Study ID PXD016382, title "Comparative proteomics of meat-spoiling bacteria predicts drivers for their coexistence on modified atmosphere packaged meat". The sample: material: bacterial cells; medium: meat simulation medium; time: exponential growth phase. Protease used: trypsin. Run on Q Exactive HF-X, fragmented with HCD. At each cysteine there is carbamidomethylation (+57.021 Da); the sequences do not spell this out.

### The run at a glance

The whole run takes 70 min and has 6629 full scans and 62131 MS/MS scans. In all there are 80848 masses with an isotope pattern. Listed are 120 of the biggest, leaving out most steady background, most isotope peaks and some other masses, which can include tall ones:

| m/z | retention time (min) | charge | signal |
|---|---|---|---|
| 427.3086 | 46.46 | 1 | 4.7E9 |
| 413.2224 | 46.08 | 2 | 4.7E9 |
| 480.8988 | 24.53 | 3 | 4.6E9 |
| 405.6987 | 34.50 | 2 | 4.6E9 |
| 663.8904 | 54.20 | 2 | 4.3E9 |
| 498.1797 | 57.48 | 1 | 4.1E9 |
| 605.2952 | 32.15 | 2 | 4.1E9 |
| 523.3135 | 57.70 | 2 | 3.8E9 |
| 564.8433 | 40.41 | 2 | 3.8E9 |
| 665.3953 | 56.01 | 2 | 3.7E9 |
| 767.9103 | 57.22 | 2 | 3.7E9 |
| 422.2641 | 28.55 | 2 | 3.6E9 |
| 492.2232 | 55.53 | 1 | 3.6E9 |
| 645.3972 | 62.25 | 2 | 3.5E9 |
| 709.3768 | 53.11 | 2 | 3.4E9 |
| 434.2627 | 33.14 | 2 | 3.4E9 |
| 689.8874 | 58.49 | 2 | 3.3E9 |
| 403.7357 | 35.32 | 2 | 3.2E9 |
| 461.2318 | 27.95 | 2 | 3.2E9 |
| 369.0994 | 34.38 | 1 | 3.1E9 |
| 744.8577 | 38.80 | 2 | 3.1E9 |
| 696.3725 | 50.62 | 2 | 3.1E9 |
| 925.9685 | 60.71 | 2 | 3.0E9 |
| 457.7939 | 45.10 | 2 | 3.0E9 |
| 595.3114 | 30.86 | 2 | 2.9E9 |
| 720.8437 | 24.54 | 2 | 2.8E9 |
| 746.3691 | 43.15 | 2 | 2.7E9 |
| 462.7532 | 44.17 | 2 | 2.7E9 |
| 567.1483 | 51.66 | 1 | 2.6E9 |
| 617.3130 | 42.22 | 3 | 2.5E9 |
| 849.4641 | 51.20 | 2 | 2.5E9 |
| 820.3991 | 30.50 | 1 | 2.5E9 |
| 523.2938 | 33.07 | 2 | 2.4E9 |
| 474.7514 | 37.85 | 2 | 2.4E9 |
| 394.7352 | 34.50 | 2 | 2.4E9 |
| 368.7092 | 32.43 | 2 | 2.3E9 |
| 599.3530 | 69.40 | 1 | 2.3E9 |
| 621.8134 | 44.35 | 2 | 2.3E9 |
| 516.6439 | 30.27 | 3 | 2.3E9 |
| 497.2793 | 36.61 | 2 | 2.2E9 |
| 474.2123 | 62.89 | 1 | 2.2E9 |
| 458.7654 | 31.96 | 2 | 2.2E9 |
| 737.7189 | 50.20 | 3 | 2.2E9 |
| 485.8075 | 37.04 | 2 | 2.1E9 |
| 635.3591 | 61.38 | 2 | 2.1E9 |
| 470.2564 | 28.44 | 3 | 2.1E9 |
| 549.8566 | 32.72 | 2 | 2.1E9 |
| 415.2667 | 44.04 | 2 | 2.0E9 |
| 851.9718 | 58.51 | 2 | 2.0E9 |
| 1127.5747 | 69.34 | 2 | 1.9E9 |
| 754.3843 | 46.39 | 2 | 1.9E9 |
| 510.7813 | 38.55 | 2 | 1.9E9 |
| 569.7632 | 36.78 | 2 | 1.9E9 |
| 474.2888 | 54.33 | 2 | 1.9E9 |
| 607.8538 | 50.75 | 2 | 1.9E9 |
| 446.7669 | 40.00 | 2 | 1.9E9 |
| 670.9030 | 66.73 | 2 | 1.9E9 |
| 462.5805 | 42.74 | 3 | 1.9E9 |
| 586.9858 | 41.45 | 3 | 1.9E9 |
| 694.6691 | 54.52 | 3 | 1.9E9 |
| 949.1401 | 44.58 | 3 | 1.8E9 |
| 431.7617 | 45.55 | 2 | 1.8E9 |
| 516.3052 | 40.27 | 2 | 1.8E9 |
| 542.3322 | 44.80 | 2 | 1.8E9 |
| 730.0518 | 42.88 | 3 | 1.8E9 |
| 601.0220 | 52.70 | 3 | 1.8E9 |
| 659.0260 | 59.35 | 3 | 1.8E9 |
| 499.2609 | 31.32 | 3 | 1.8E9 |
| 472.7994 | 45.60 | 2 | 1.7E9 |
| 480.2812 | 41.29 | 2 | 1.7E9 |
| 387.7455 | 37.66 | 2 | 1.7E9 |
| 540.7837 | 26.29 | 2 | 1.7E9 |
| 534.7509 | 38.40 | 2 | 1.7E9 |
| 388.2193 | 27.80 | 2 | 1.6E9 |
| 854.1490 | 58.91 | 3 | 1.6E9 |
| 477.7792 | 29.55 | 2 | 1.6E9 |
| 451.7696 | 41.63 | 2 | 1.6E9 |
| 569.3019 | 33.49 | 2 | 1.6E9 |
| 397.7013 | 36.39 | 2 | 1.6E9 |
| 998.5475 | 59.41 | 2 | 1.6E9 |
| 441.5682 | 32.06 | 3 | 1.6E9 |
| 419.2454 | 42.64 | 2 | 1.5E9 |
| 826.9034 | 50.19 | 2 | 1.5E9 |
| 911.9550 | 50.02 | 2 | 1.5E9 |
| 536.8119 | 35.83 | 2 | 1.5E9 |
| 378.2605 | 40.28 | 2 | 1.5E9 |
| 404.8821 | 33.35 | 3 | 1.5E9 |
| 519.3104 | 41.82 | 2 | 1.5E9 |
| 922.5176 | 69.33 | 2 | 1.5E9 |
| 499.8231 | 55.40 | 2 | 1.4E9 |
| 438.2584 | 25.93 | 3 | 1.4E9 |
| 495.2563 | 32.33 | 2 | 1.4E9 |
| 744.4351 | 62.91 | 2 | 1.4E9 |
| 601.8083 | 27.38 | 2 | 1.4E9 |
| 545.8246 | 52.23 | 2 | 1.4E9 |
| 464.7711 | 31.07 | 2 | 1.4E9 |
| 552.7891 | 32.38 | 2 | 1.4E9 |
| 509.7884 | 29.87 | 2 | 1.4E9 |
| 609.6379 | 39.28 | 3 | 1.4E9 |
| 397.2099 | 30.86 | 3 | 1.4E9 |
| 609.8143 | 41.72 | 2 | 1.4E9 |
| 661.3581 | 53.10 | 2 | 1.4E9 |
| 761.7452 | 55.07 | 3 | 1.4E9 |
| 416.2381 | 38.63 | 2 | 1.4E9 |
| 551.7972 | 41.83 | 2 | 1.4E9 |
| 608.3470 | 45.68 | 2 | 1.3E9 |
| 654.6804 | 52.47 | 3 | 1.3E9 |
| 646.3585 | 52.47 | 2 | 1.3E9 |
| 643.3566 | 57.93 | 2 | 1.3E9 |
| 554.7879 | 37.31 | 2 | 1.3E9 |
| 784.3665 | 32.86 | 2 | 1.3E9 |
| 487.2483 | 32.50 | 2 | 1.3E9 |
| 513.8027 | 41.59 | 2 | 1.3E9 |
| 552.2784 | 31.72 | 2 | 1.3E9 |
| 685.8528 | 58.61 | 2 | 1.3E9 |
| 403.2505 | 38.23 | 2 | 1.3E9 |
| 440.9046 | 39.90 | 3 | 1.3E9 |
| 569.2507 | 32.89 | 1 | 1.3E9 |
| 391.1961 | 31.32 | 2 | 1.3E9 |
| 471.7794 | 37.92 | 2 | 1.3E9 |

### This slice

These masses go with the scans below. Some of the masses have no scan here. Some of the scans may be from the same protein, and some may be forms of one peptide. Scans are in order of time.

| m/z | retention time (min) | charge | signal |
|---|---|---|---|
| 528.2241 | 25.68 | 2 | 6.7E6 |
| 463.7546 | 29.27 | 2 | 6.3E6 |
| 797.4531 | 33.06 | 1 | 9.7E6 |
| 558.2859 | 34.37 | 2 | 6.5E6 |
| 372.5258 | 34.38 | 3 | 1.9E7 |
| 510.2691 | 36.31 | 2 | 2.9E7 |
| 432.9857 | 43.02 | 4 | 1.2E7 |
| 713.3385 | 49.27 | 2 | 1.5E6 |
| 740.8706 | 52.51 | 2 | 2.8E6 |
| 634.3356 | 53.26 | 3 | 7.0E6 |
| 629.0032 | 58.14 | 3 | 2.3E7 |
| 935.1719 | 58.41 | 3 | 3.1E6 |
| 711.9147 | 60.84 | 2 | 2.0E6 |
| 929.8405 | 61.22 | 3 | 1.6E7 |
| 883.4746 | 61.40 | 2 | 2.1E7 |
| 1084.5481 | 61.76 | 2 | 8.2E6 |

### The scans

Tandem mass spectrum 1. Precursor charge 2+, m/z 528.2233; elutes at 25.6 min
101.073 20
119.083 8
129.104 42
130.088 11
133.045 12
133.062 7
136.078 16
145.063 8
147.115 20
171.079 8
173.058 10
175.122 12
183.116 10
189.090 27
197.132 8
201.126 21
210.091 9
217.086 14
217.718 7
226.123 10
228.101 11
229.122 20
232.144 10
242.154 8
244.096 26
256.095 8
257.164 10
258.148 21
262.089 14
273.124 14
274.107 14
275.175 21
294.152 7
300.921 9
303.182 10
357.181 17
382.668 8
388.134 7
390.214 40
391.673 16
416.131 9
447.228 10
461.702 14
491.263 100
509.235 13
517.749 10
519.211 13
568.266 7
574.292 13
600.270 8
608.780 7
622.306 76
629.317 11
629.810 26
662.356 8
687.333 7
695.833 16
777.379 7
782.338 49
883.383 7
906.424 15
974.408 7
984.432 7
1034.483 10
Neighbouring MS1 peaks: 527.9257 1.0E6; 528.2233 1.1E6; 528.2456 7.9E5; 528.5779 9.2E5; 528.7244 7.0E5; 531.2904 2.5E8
Candidate: N[Deamidated]GTCMTSAGR (prob. 0.98)
Assigned peaks: 175.122: y1, 232.144: y2, 303.182: y3, 390.214: y4, 491.263: y5, 622.306: y6, 782.338: y7, 391.673: y7++, 883.383: y8, 173.058: b2, 274.107: b3, 382.668: y7-H2O++, 461.702: y9-H2O++, 256.095: b3-H2O, 416.131: b4-H2O, 145.063: a2, 133.045: immonium C(cam)

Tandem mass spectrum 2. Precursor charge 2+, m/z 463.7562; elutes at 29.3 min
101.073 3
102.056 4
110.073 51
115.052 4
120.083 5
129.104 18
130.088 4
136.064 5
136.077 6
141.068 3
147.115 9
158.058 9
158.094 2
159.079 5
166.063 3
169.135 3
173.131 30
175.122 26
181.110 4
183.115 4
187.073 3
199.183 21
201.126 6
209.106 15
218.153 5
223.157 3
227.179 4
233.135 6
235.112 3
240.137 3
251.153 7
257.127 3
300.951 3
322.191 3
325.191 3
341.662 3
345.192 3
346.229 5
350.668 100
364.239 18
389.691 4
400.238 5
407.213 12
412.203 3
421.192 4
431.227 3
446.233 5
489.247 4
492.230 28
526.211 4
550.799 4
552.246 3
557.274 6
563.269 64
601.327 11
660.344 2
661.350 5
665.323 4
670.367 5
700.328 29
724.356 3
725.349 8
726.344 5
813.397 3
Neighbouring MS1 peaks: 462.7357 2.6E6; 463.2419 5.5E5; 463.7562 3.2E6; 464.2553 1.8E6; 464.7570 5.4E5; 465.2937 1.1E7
Candidate: IIHATDQ[Deamidated]K (prob. 0.90)
Assigned peaks: 147.115: y1, 492.230: y4, 563.269: y5, 700.328: y6, 350.668: y6++, 813.397: y7, 407.213: y7++, 227.179: b2, 364.239: b3, 129.104: y1-H2O, 130.088: y1-NH3, 341.662: y6-H2O++, 346.229: b3-H2O, 199.183: a2, 181.110: int. HA-CO, 209.106: int. HA, 223.157: int. IH-CO, 251.153: int. IH, 322.191: int. IHA, 110.073: immonium H

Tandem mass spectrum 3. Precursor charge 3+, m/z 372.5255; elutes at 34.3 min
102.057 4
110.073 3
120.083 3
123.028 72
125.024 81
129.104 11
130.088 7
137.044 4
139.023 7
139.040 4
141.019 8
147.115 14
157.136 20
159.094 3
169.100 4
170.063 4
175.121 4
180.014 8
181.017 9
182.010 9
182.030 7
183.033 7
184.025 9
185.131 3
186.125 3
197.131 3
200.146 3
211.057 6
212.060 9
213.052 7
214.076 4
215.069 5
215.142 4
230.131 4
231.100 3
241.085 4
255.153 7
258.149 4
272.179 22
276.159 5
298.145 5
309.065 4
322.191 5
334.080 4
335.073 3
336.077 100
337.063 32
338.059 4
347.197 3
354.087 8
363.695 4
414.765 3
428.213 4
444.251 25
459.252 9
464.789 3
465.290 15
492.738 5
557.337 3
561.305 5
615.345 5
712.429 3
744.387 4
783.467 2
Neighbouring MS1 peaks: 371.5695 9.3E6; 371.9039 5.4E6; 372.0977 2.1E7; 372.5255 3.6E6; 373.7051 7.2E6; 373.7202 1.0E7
Candidate: IEEEGVHFR (prob. 0.90)
Assigned peaks: 175.121: y1, 322.191: y2, 459.252: y3, 230.131: y3++, 615.345: y5, 744.387: y6, 363.695: y6-H2O++, 428.213: y7-H2O++, 492.738: y8-H2O++, 215.142: a2, 102.057: immonium E, 110.073: immonium H, 120.083: immonium F

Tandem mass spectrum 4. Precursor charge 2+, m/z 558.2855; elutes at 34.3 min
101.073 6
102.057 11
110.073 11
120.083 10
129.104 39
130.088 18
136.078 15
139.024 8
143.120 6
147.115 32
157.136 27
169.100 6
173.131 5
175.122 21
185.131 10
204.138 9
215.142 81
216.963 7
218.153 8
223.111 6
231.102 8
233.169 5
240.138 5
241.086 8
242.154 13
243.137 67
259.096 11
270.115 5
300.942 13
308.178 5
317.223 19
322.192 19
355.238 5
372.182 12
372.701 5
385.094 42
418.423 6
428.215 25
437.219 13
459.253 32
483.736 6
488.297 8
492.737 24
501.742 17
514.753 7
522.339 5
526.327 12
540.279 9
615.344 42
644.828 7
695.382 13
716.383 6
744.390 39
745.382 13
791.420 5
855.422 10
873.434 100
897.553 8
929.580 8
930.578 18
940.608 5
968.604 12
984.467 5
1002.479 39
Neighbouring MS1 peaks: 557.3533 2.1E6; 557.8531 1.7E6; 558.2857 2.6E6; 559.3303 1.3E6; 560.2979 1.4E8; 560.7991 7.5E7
Same neutral mass as scan 3, in a different charge state and at about the same time. Shared peaks include scan 3's y1, y2, y3, y5 and y6.
Candidate: IEEEGVHFR (prob. 0.99)
Assigned peaks: 175.122: y1, 322.192: y2, 459.253: y3, 615.344: y5, 308.178: y5++, 744.390: y6, 372.701: y6++, 873.434: y7, 437.219: y7++, 1002.479: y8, 501.742: y8++, 243.137: b2, 372.182: b3, 855.422: y7-H2O, 428.215: y7-H2O++, 984.467: y8-H2O, 492.737: y8-H2O++, 215.142: a2, 231.102: int. EE-CO, 241.086: int. EE-H2O, 259.096: int. EE, 102.057: immonium E, 110.073: immonium H, 120.083: immonium F

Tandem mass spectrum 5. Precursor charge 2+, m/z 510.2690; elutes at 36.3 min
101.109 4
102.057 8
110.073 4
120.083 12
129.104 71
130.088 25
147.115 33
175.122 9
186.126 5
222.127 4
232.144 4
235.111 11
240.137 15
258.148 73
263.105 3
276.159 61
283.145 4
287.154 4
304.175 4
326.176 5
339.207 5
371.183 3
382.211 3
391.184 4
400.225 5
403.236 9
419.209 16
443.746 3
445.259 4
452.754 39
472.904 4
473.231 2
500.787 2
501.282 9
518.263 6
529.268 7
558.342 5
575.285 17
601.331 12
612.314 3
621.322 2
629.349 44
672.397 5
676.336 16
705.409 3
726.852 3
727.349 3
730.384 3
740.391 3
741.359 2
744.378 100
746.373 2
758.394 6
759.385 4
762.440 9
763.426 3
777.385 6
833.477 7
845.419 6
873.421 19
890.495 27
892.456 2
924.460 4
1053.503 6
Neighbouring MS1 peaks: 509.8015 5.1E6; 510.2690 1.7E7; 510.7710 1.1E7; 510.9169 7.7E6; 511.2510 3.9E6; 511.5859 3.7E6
Candidate: DFRPIDEK (prob. 0.50) or DFRPLDEK (prob. 0.50)
The sequence fits with Ile and with Leu.
Assigned peaks for the first candidate: 147.115: y1, 276.159: y2, 391.184: y3, 601.331: y5, 452.754: y7++, 263.105: b2, 419.209: b3, 629.349: b5, 744.378: b6, 873.421: b7, 129.104: y1-H2O, 130.088: y1-NH3, 258.148: y2-H2O, 443.746: y7-H2O++, 727.349: b6-NH3, 235.111: a2, 326.176: int. PID, 101.109: immonium K, 102.057: immonium E, 120.083: immonium F
Another precursor seems to contribute: KGAGFINVGR, charge 2, m/z 509.80; its peaks: 175.122: y1, 186.126: b2, 232.144: y2, 445.259: y4, 558.342: y5, 705.409: y6, 762.440: y7, 833.477: y8, 890.495: y9

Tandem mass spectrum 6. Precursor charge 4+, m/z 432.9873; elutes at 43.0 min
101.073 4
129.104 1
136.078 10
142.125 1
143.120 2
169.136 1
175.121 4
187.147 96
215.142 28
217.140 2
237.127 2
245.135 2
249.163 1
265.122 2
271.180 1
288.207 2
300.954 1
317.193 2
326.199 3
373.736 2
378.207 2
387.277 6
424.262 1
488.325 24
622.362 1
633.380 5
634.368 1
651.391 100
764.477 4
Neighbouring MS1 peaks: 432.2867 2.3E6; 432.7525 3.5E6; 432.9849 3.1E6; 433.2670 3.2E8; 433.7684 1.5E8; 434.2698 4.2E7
Candidate: IGKPVFEHFQGQWR (prob. 0.60)
Assigned peaks: 175.121: y1, 245.135: y3++, 143.120: a2

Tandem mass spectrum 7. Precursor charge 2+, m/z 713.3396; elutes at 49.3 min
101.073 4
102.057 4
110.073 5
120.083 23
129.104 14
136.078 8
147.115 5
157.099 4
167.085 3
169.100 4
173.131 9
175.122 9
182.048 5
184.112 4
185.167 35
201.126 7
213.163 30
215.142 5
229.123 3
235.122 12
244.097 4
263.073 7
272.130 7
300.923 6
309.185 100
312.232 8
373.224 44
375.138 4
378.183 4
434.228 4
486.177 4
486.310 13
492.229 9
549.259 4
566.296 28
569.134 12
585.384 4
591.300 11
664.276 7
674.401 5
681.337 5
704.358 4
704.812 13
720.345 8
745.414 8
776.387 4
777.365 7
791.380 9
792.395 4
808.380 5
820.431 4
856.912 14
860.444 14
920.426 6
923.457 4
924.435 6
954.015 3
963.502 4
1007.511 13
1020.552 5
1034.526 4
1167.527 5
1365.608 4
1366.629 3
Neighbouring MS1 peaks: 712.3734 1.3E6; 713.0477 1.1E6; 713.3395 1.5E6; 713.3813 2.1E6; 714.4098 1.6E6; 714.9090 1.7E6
Candidate: GVDM[Oxidation]FDCVLPTR (prob. 0.99)
Assigned peaks: 175.122: y1, 373.224: y3, 486.310: y4, 585.384: y5, 745.414: y6, 860.444: y7, 1007.511: y8, 157.099: b2, 272.130: b3, 129.104: a2, 681.337: parent-CH4SO++, 375.138: int. DCV, 120.083: immonium F
Another precursor seems to contribute: VLVLPHLGASTEEAEVNCAK, charge 3, m/z 713.05; its peaks: 147.115: y1, 213.163: b2, 312.232: b3, 378.183: y3, 492.229: y4, 591.300: y5, 720.345: y6, 791.380: y7, 920.426: y8, 1365.608: y13

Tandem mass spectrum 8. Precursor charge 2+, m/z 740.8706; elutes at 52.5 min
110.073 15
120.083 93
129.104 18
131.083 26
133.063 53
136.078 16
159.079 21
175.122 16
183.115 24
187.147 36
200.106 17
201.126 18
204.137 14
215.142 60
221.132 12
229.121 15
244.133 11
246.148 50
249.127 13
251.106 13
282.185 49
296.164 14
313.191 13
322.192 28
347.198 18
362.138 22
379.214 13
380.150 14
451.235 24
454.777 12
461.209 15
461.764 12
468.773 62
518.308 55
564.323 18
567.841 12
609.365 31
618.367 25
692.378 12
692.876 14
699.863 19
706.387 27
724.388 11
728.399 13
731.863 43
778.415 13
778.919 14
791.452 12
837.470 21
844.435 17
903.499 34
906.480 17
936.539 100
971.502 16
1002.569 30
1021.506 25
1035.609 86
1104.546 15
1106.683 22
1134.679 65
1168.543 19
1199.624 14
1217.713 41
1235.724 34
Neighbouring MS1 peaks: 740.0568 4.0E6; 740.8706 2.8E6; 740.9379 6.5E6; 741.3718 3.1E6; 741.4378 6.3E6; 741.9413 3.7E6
Candidate: QAIM[Oxidation]DDNLLEFR (prob. 0.99)
Assigned peaks: 175.122: y1, 322.192: y2, 451.235: y3, 564.323: y4, 791.452: y6, 906.480: y7, 1021.506: y8, 1168.543: y9, 200.106: b2, 313.191: b3, 1104.546: y9-CH4SO, 296.164: b3-NH3, 731.863: parent-H2O++, 120.083: immonium F

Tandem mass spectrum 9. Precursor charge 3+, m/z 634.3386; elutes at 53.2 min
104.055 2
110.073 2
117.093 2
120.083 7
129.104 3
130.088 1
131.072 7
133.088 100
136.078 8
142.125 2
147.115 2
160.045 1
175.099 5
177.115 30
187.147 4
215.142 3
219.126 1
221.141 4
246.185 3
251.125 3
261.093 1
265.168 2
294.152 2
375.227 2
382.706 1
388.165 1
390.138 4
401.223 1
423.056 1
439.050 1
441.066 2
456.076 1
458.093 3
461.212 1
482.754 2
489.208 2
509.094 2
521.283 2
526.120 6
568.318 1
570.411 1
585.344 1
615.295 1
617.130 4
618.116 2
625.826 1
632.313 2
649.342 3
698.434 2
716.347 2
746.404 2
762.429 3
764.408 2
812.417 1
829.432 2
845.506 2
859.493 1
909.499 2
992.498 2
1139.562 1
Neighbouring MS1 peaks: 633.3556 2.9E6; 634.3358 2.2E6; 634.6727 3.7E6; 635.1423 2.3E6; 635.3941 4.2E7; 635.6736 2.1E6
Candidate: LTSYHNLYFLQNLM[Oxidation]K (prob. 0.90)
Assigned peaks: 147.115: y1, 294.152: y2, 521.283: y4, 649.342: y5, 762.429: y6, 909.499: y7, 215.142: b2, 716.347: b6, 829.432: b7, 992.498: b8, 1139.562: b9, 129.104: y1-H2O, 130.088: y1-NH3, 585.344: y5-CH4SO, 632.313: y5-NH3, 698.434: y6-CH4SO, 845.506: y7-CH4SO, 187.147: a2, 104.055: immonium M, 110.073: immonium H, 120.083: immonium F, 136.078: immonium Y

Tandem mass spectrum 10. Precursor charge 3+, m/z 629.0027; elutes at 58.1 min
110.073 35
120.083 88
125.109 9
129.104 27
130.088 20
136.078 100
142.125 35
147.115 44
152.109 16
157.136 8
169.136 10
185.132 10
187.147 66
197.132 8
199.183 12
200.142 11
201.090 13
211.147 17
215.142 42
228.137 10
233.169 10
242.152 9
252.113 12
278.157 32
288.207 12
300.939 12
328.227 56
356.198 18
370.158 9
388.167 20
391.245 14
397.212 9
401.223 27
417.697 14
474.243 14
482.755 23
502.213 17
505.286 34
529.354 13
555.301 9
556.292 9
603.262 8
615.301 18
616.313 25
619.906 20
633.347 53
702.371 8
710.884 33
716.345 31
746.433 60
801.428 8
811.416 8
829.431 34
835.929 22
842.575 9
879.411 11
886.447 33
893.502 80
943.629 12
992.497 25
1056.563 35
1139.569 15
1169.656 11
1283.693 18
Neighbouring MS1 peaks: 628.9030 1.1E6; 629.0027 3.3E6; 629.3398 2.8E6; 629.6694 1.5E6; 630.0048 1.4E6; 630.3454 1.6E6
Compared with scan 9, this peptide measures about 16.01 Da lighter. Shared peaks include that scan's b2, b6, b7, b8, b9 and y1. Shifted by that mass: scan 9's y4 to 505.286, y5 to 633.347, y6 to 746.433, y7 to 893.502.
Candidate: LTSYHNLYFLQNLMK (prob. 0.99)
Assigned peaks: 147.115: y1, 278.157: y2, 391.245: y3, 505.286: y4, 633.347: y5, 746.433: y6, 893.502: y7, 1056.563: y8, 1169.656: y9, 1283.693: y10, 710.884: y11++, 835.929: y13++, 215.142: b2, 716.345: b6, 829.431: b7, 992.497: b8, 1139.569: b9, 129.104: y1-H2O, 130.088: y1-NH3, 702.371: y11-NH3++, 197.132: b2-H2O, 811.416: b7-H2O, 187.147: a2, 200.142: int. NL-CO, 228.137: int. NL, 242.152: int. LQ, 252.113: int. HN, 356.198: int. LQN, 370.158: int. SYH-H2O, 388.167: int. SYH, 502.213: int. SYHN, 110.073: immonium H, 120.083: immonium F, 136.078: immonium Y

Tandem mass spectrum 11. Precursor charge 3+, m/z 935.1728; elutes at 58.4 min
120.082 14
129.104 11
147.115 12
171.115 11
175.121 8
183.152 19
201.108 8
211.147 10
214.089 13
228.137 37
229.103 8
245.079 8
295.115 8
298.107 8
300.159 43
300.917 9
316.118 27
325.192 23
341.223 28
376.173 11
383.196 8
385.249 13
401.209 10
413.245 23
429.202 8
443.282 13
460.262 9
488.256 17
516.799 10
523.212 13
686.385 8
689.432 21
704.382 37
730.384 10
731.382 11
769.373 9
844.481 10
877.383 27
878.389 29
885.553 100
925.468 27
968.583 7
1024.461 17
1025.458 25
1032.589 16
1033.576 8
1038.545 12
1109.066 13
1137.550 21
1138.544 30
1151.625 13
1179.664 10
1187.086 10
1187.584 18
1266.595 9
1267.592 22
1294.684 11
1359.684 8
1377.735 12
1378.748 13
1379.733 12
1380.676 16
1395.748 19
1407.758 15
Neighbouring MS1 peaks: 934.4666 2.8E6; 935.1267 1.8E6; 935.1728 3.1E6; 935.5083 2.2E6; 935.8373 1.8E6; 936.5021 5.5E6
Candidate: LGEIITPHGTFQTPMFM[Oxidation]PVGTLATVK as its M+1 isotope (prob. 0.90)
Assigned peaks: 147.115: y1, 689.432: y7, 885.553: y9, 443.282: y9++, 1032.589: y10, 516.799: y10++, 1179.664: y11, 1407.758: y13, 704.382: y13++, 171.115: b2, 300.159: b3, 413.245: b4, 1395.748: b13, 129.104: y1-H2O, 1377.735: b13-H2O, 385.249: a4, 376.173: int. PMF, 523.212: int. PMFM[Oxidation], 120.082: immonium F, 1378.748: b13-H2O M+1

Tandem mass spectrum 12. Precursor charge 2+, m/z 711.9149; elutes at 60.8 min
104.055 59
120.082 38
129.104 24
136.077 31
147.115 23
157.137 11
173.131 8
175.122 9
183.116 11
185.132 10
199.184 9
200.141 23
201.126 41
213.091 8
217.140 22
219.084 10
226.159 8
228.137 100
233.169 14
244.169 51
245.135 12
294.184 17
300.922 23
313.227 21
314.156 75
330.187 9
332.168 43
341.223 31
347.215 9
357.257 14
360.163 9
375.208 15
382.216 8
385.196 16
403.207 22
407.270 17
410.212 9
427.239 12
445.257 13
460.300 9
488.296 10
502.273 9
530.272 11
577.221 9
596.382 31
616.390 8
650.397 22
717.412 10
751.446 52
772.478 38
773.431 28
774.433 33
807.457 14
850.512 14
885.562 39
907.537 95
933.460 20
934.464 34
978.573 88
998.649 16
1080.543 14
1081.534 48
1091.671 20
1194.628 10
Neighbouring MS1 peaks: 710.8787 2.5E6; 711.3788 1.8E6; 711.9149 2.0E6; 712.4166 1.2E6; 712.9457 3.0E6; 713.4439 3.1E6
Candidate: LSMLAGVTGSVLFK (prob. 0.99)
Assigned peaks: 147.115: y1, 294.184: y2, 407.270: y3, 650.397: y6, 751.446: y7, 850.512: y8, 907.537: y9, 978.573: y10, 201.126: b2, 332.168: b3, 445.257: b4, 773.431: b8, 129.104: y1-H2O, 183.116: b2-H2O, 314.156: b3-H2O, 427.239: b4-H2O, 173.131: a2, 157.137: int. LA-CO, 185.132: int. LA, 217.140: int. ML-CO, 219.084: int. SM, 228.137: int. AGV, 245.135: int. ML, 341.223: int. LAGV, 403.207: int. SMLA, 104.055: immonium M, 120.082: immonium F

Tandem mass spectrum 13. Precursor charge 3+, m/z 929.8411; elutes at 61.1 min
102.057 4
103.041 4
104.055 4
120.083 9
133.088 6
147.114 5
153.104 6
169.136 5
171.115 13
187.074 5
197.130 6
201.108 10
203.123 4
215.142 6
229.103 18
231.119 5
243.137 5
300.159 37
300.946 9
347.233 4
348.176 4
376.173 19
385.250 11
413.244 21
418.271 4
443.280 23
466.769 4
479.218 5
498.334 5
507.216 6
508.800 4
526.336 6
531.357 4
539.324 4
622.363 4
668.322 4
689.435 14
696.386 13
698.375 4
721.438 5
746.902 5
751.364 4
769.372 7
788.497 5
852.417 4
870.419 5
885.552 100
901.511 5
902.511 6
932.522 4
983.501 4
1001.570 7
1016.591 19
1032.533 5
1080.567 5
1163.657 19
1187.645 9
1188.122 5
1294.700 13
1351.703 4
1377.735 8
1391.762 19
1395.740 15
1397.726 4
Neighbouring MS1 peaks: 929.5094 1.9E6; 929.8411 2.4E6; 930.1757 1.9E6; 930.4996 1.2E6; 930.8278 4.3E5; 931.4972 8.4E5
Candidate: LGEIITPHGTFQTPMFMPVGTLATVK as its M+1 isotope (prob. 0.90)
Assigned peaks: 147.114: y1, 347.233: y3, 418.271: y4, 531.357: y5, 689.435: y7, 788.497: y8, 885.552: y9, 443.280: y9++, 1016.591: y10, 508.800: y10++, 1163.657: y11, 1391.762: y13, 696.386: y13++, 1080.567: y20++, 171.115: b2, 300.159: b3, 413.244: b4, 526.336: b5, 1294.700: b12, 1395.740: b13, 698.375: b13++, 746.902: b14++, 153.104: b2-H2O, 1377.735: b13-H2O, 385.250: a4, 498.334: a5, 169.136: int. PV-CO, 187.074: int. GE, 197.130: int. PV, 201.108: int. PM-CO, 215.142: int. IT, 229.103: int. PM, 243.137: int. EI, 376.173: int. PMF, 507.216: int. PMFM, 539.324: int. PVGTLA, 668.322: int. PHGTFQ, 102.057: immonium E, 104.055: immonium M, 120.083: immonium F

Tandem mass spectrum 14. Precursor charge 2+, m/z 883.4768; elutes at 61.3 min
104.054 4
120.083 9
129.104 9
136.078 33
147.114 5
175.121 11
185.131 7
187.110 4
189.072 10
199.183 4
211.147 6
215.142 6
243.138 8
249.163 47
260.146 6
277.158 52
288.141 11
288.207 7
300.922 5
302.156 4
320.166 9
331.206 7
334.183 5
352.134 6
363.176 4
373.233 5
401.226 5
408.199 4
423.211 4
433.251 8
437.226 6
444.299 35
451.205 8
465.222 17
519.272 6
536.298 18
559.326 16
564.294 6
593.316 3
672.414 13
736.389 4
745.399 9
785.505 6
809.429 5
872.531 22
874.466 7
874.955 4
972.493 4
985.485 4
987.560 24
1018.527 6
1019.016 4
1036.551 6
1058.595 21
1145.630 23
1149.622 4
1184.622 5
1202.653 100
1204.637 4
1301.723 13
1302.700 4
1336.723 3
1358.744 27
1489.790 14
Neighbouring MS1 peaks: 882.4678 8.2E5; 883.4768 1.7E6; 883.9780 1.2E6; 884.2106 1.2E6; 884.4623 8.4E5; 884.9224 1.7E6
Candidate: YLMGVGSADSLIDGVIR (prob. 0.99)
Assigned peaks: 175.121: y1, 288.207: y2, 444.299: y4, 559.326: y5, 672.414: y6, 785.505: y7, 872.531: y8, 987.560: y9, 1058.595: y10, 1145.630: y11, 1202.653: y12, 1301.723: y13, 1358.744: y14, 1489.790: y15, 745.399: y15++, 277.158: b2, 408.199: b3, 465.222: b4, 564.294: b5, 593.316: y12-NH3++, 736.389: y15-H2O++, 249.163: a2, 437.226: a4, 536.298: a5, 874.466: parent-H2O++, 874.955: parent-NH3++, 189.072: int. MG, 288.141: int. MGV, 302.156: int. LMG, 401.226: int. LMGV, 104.054: immonium M, 136.078: immonium Y

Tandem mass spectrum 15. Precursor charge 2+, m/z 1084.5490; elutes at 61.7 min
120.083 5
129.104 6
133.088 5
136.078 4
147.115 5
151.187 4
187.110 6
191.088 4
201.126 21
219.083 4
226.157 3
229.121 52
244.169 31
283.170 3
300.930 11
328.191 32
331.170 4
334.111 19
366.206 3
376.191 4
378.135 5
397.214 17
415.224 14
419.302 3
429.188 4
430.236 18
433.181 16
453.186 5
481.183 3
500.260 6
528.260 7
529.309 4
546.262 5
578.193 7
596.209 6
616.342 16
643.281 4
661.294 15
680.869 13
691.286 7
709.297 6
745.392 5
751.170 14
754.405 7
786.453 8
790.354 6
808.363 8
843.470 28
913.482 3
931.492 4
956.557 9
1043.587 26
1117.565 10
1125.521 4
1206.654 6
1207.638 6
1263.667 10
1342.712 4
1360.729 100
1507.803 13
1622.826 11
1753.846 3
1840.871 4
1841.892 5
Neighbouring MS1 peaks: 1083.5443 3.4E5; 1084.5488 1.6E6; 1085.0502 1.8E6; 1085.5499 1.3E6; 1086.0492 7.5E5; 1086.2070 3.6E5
Candidate: DLVSMDFPGYSIGGLSVGEPK (prob. 0.99)
Assigned peaks: 147.115: y1, 244.169: y2, 430.236: y4, 529.309: y5, 616.342: y6, 786.453: y8, 843.470: y9, 956.557: y10, 1043.587: y11, 1206.654: y12, 1263.667: y13, 1360.729: y14, 680.869: y14++, 1507.803: y15, 754.405: y15++, 1622.826: y16, 229.121: b2, 328.191: b3, 415.224: b4, 546.262: b5, 661.294: b6, 808.363: b7, 129.104: y1-H2O, 226.157: y2-H2O, 1342.712: y14-H2O, 745.392: y15-H2O++, 397.214: b4-H2O, 528.260: b5-H2O, 643.281: b6-H2O, 790.354: b7-H2O, 201.126: a2, 187.110: int. VS, 191.088: int. SM-CO, 219.083: int. SM, 334.111: int. SMD, 433.181: int. VSMD, 481.183: int. SMDF, 120.083: immonium F, 136.078: immonium Y

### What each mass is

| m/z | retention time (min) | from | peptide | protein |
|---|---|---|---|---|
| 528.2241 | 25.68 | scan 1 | N[Deamidated]GTCMTSAGR | tgt |
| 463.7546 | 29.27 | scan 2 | IIHATDQ[Deamidated]K | DUF4828 domain-containing protein (A0AAW9K0U6) |
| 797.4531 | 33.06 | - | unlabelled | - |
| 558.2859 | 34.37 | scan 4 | IEEEGVHFR | tgt |
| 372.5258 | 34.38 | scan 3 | IEEEGVHFR | tgt |
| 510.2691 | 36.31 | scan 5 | DFRPIDEK (I or L uncertain) | tgt |
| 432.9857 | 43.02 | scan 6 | IGKPVFEHFQGQWR (uncertain) | DUF4828 domain-containing protein (A0AAW9K0U6), if the peptide is right |
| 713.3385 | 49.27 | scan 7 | GVDM[Oxidation]FDCVLPTR | tgt |
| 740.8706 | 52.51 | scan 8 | QAIM[Oxidation]DDNLLEFR | tgt |
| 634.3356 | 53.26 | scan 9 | LTSYHNLYFLQNLM[Oxidation]K | tgt |
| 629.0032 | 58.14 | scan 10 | LTSYHNLYFLQNLMK | tgt |
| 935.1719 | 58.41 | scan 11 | LGEIITPHGTFQTPMFM[Oxidation]PVGTLATVK as its M+1 isotope | tgt |
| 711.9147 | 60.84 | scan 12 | LSMLAGVTGSVLFK | DUF4828 domain-containing protein (A0AAW9K0U6) |
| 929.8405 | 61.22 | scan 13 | LGEIITPHGTFQTPMFMPVGTLATVK as its M+1 isotope | tgt |
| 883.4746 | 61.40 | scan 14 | YLMGVGSADSLIDGVIR | tgt |
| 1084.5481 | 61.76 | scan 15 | DLVSMDFPGYSIGGLSVGEPK | tgt |

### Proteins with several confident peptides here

- Scans 1, 3, 4, 5, 7, 8, 9, 10, 11, 13, 14 and 15: 9 peptides of Queuine tRNA-ribosyltransferase (tgt, A0AAW9JUL5). These scans cover residues 21-46, 111-119, 207-227, 248-276, 280-289, 300-307, 335-349 and 353-364 of its 381 residues.
- Scans 2 and 12: 2 peptides of DUF4828 domain-containing protein (RAK27_01815, A0AAW9K0U6). These scans cover residues 13-26 and 79-86 of its 131 residues. Scan 6 may belong here too.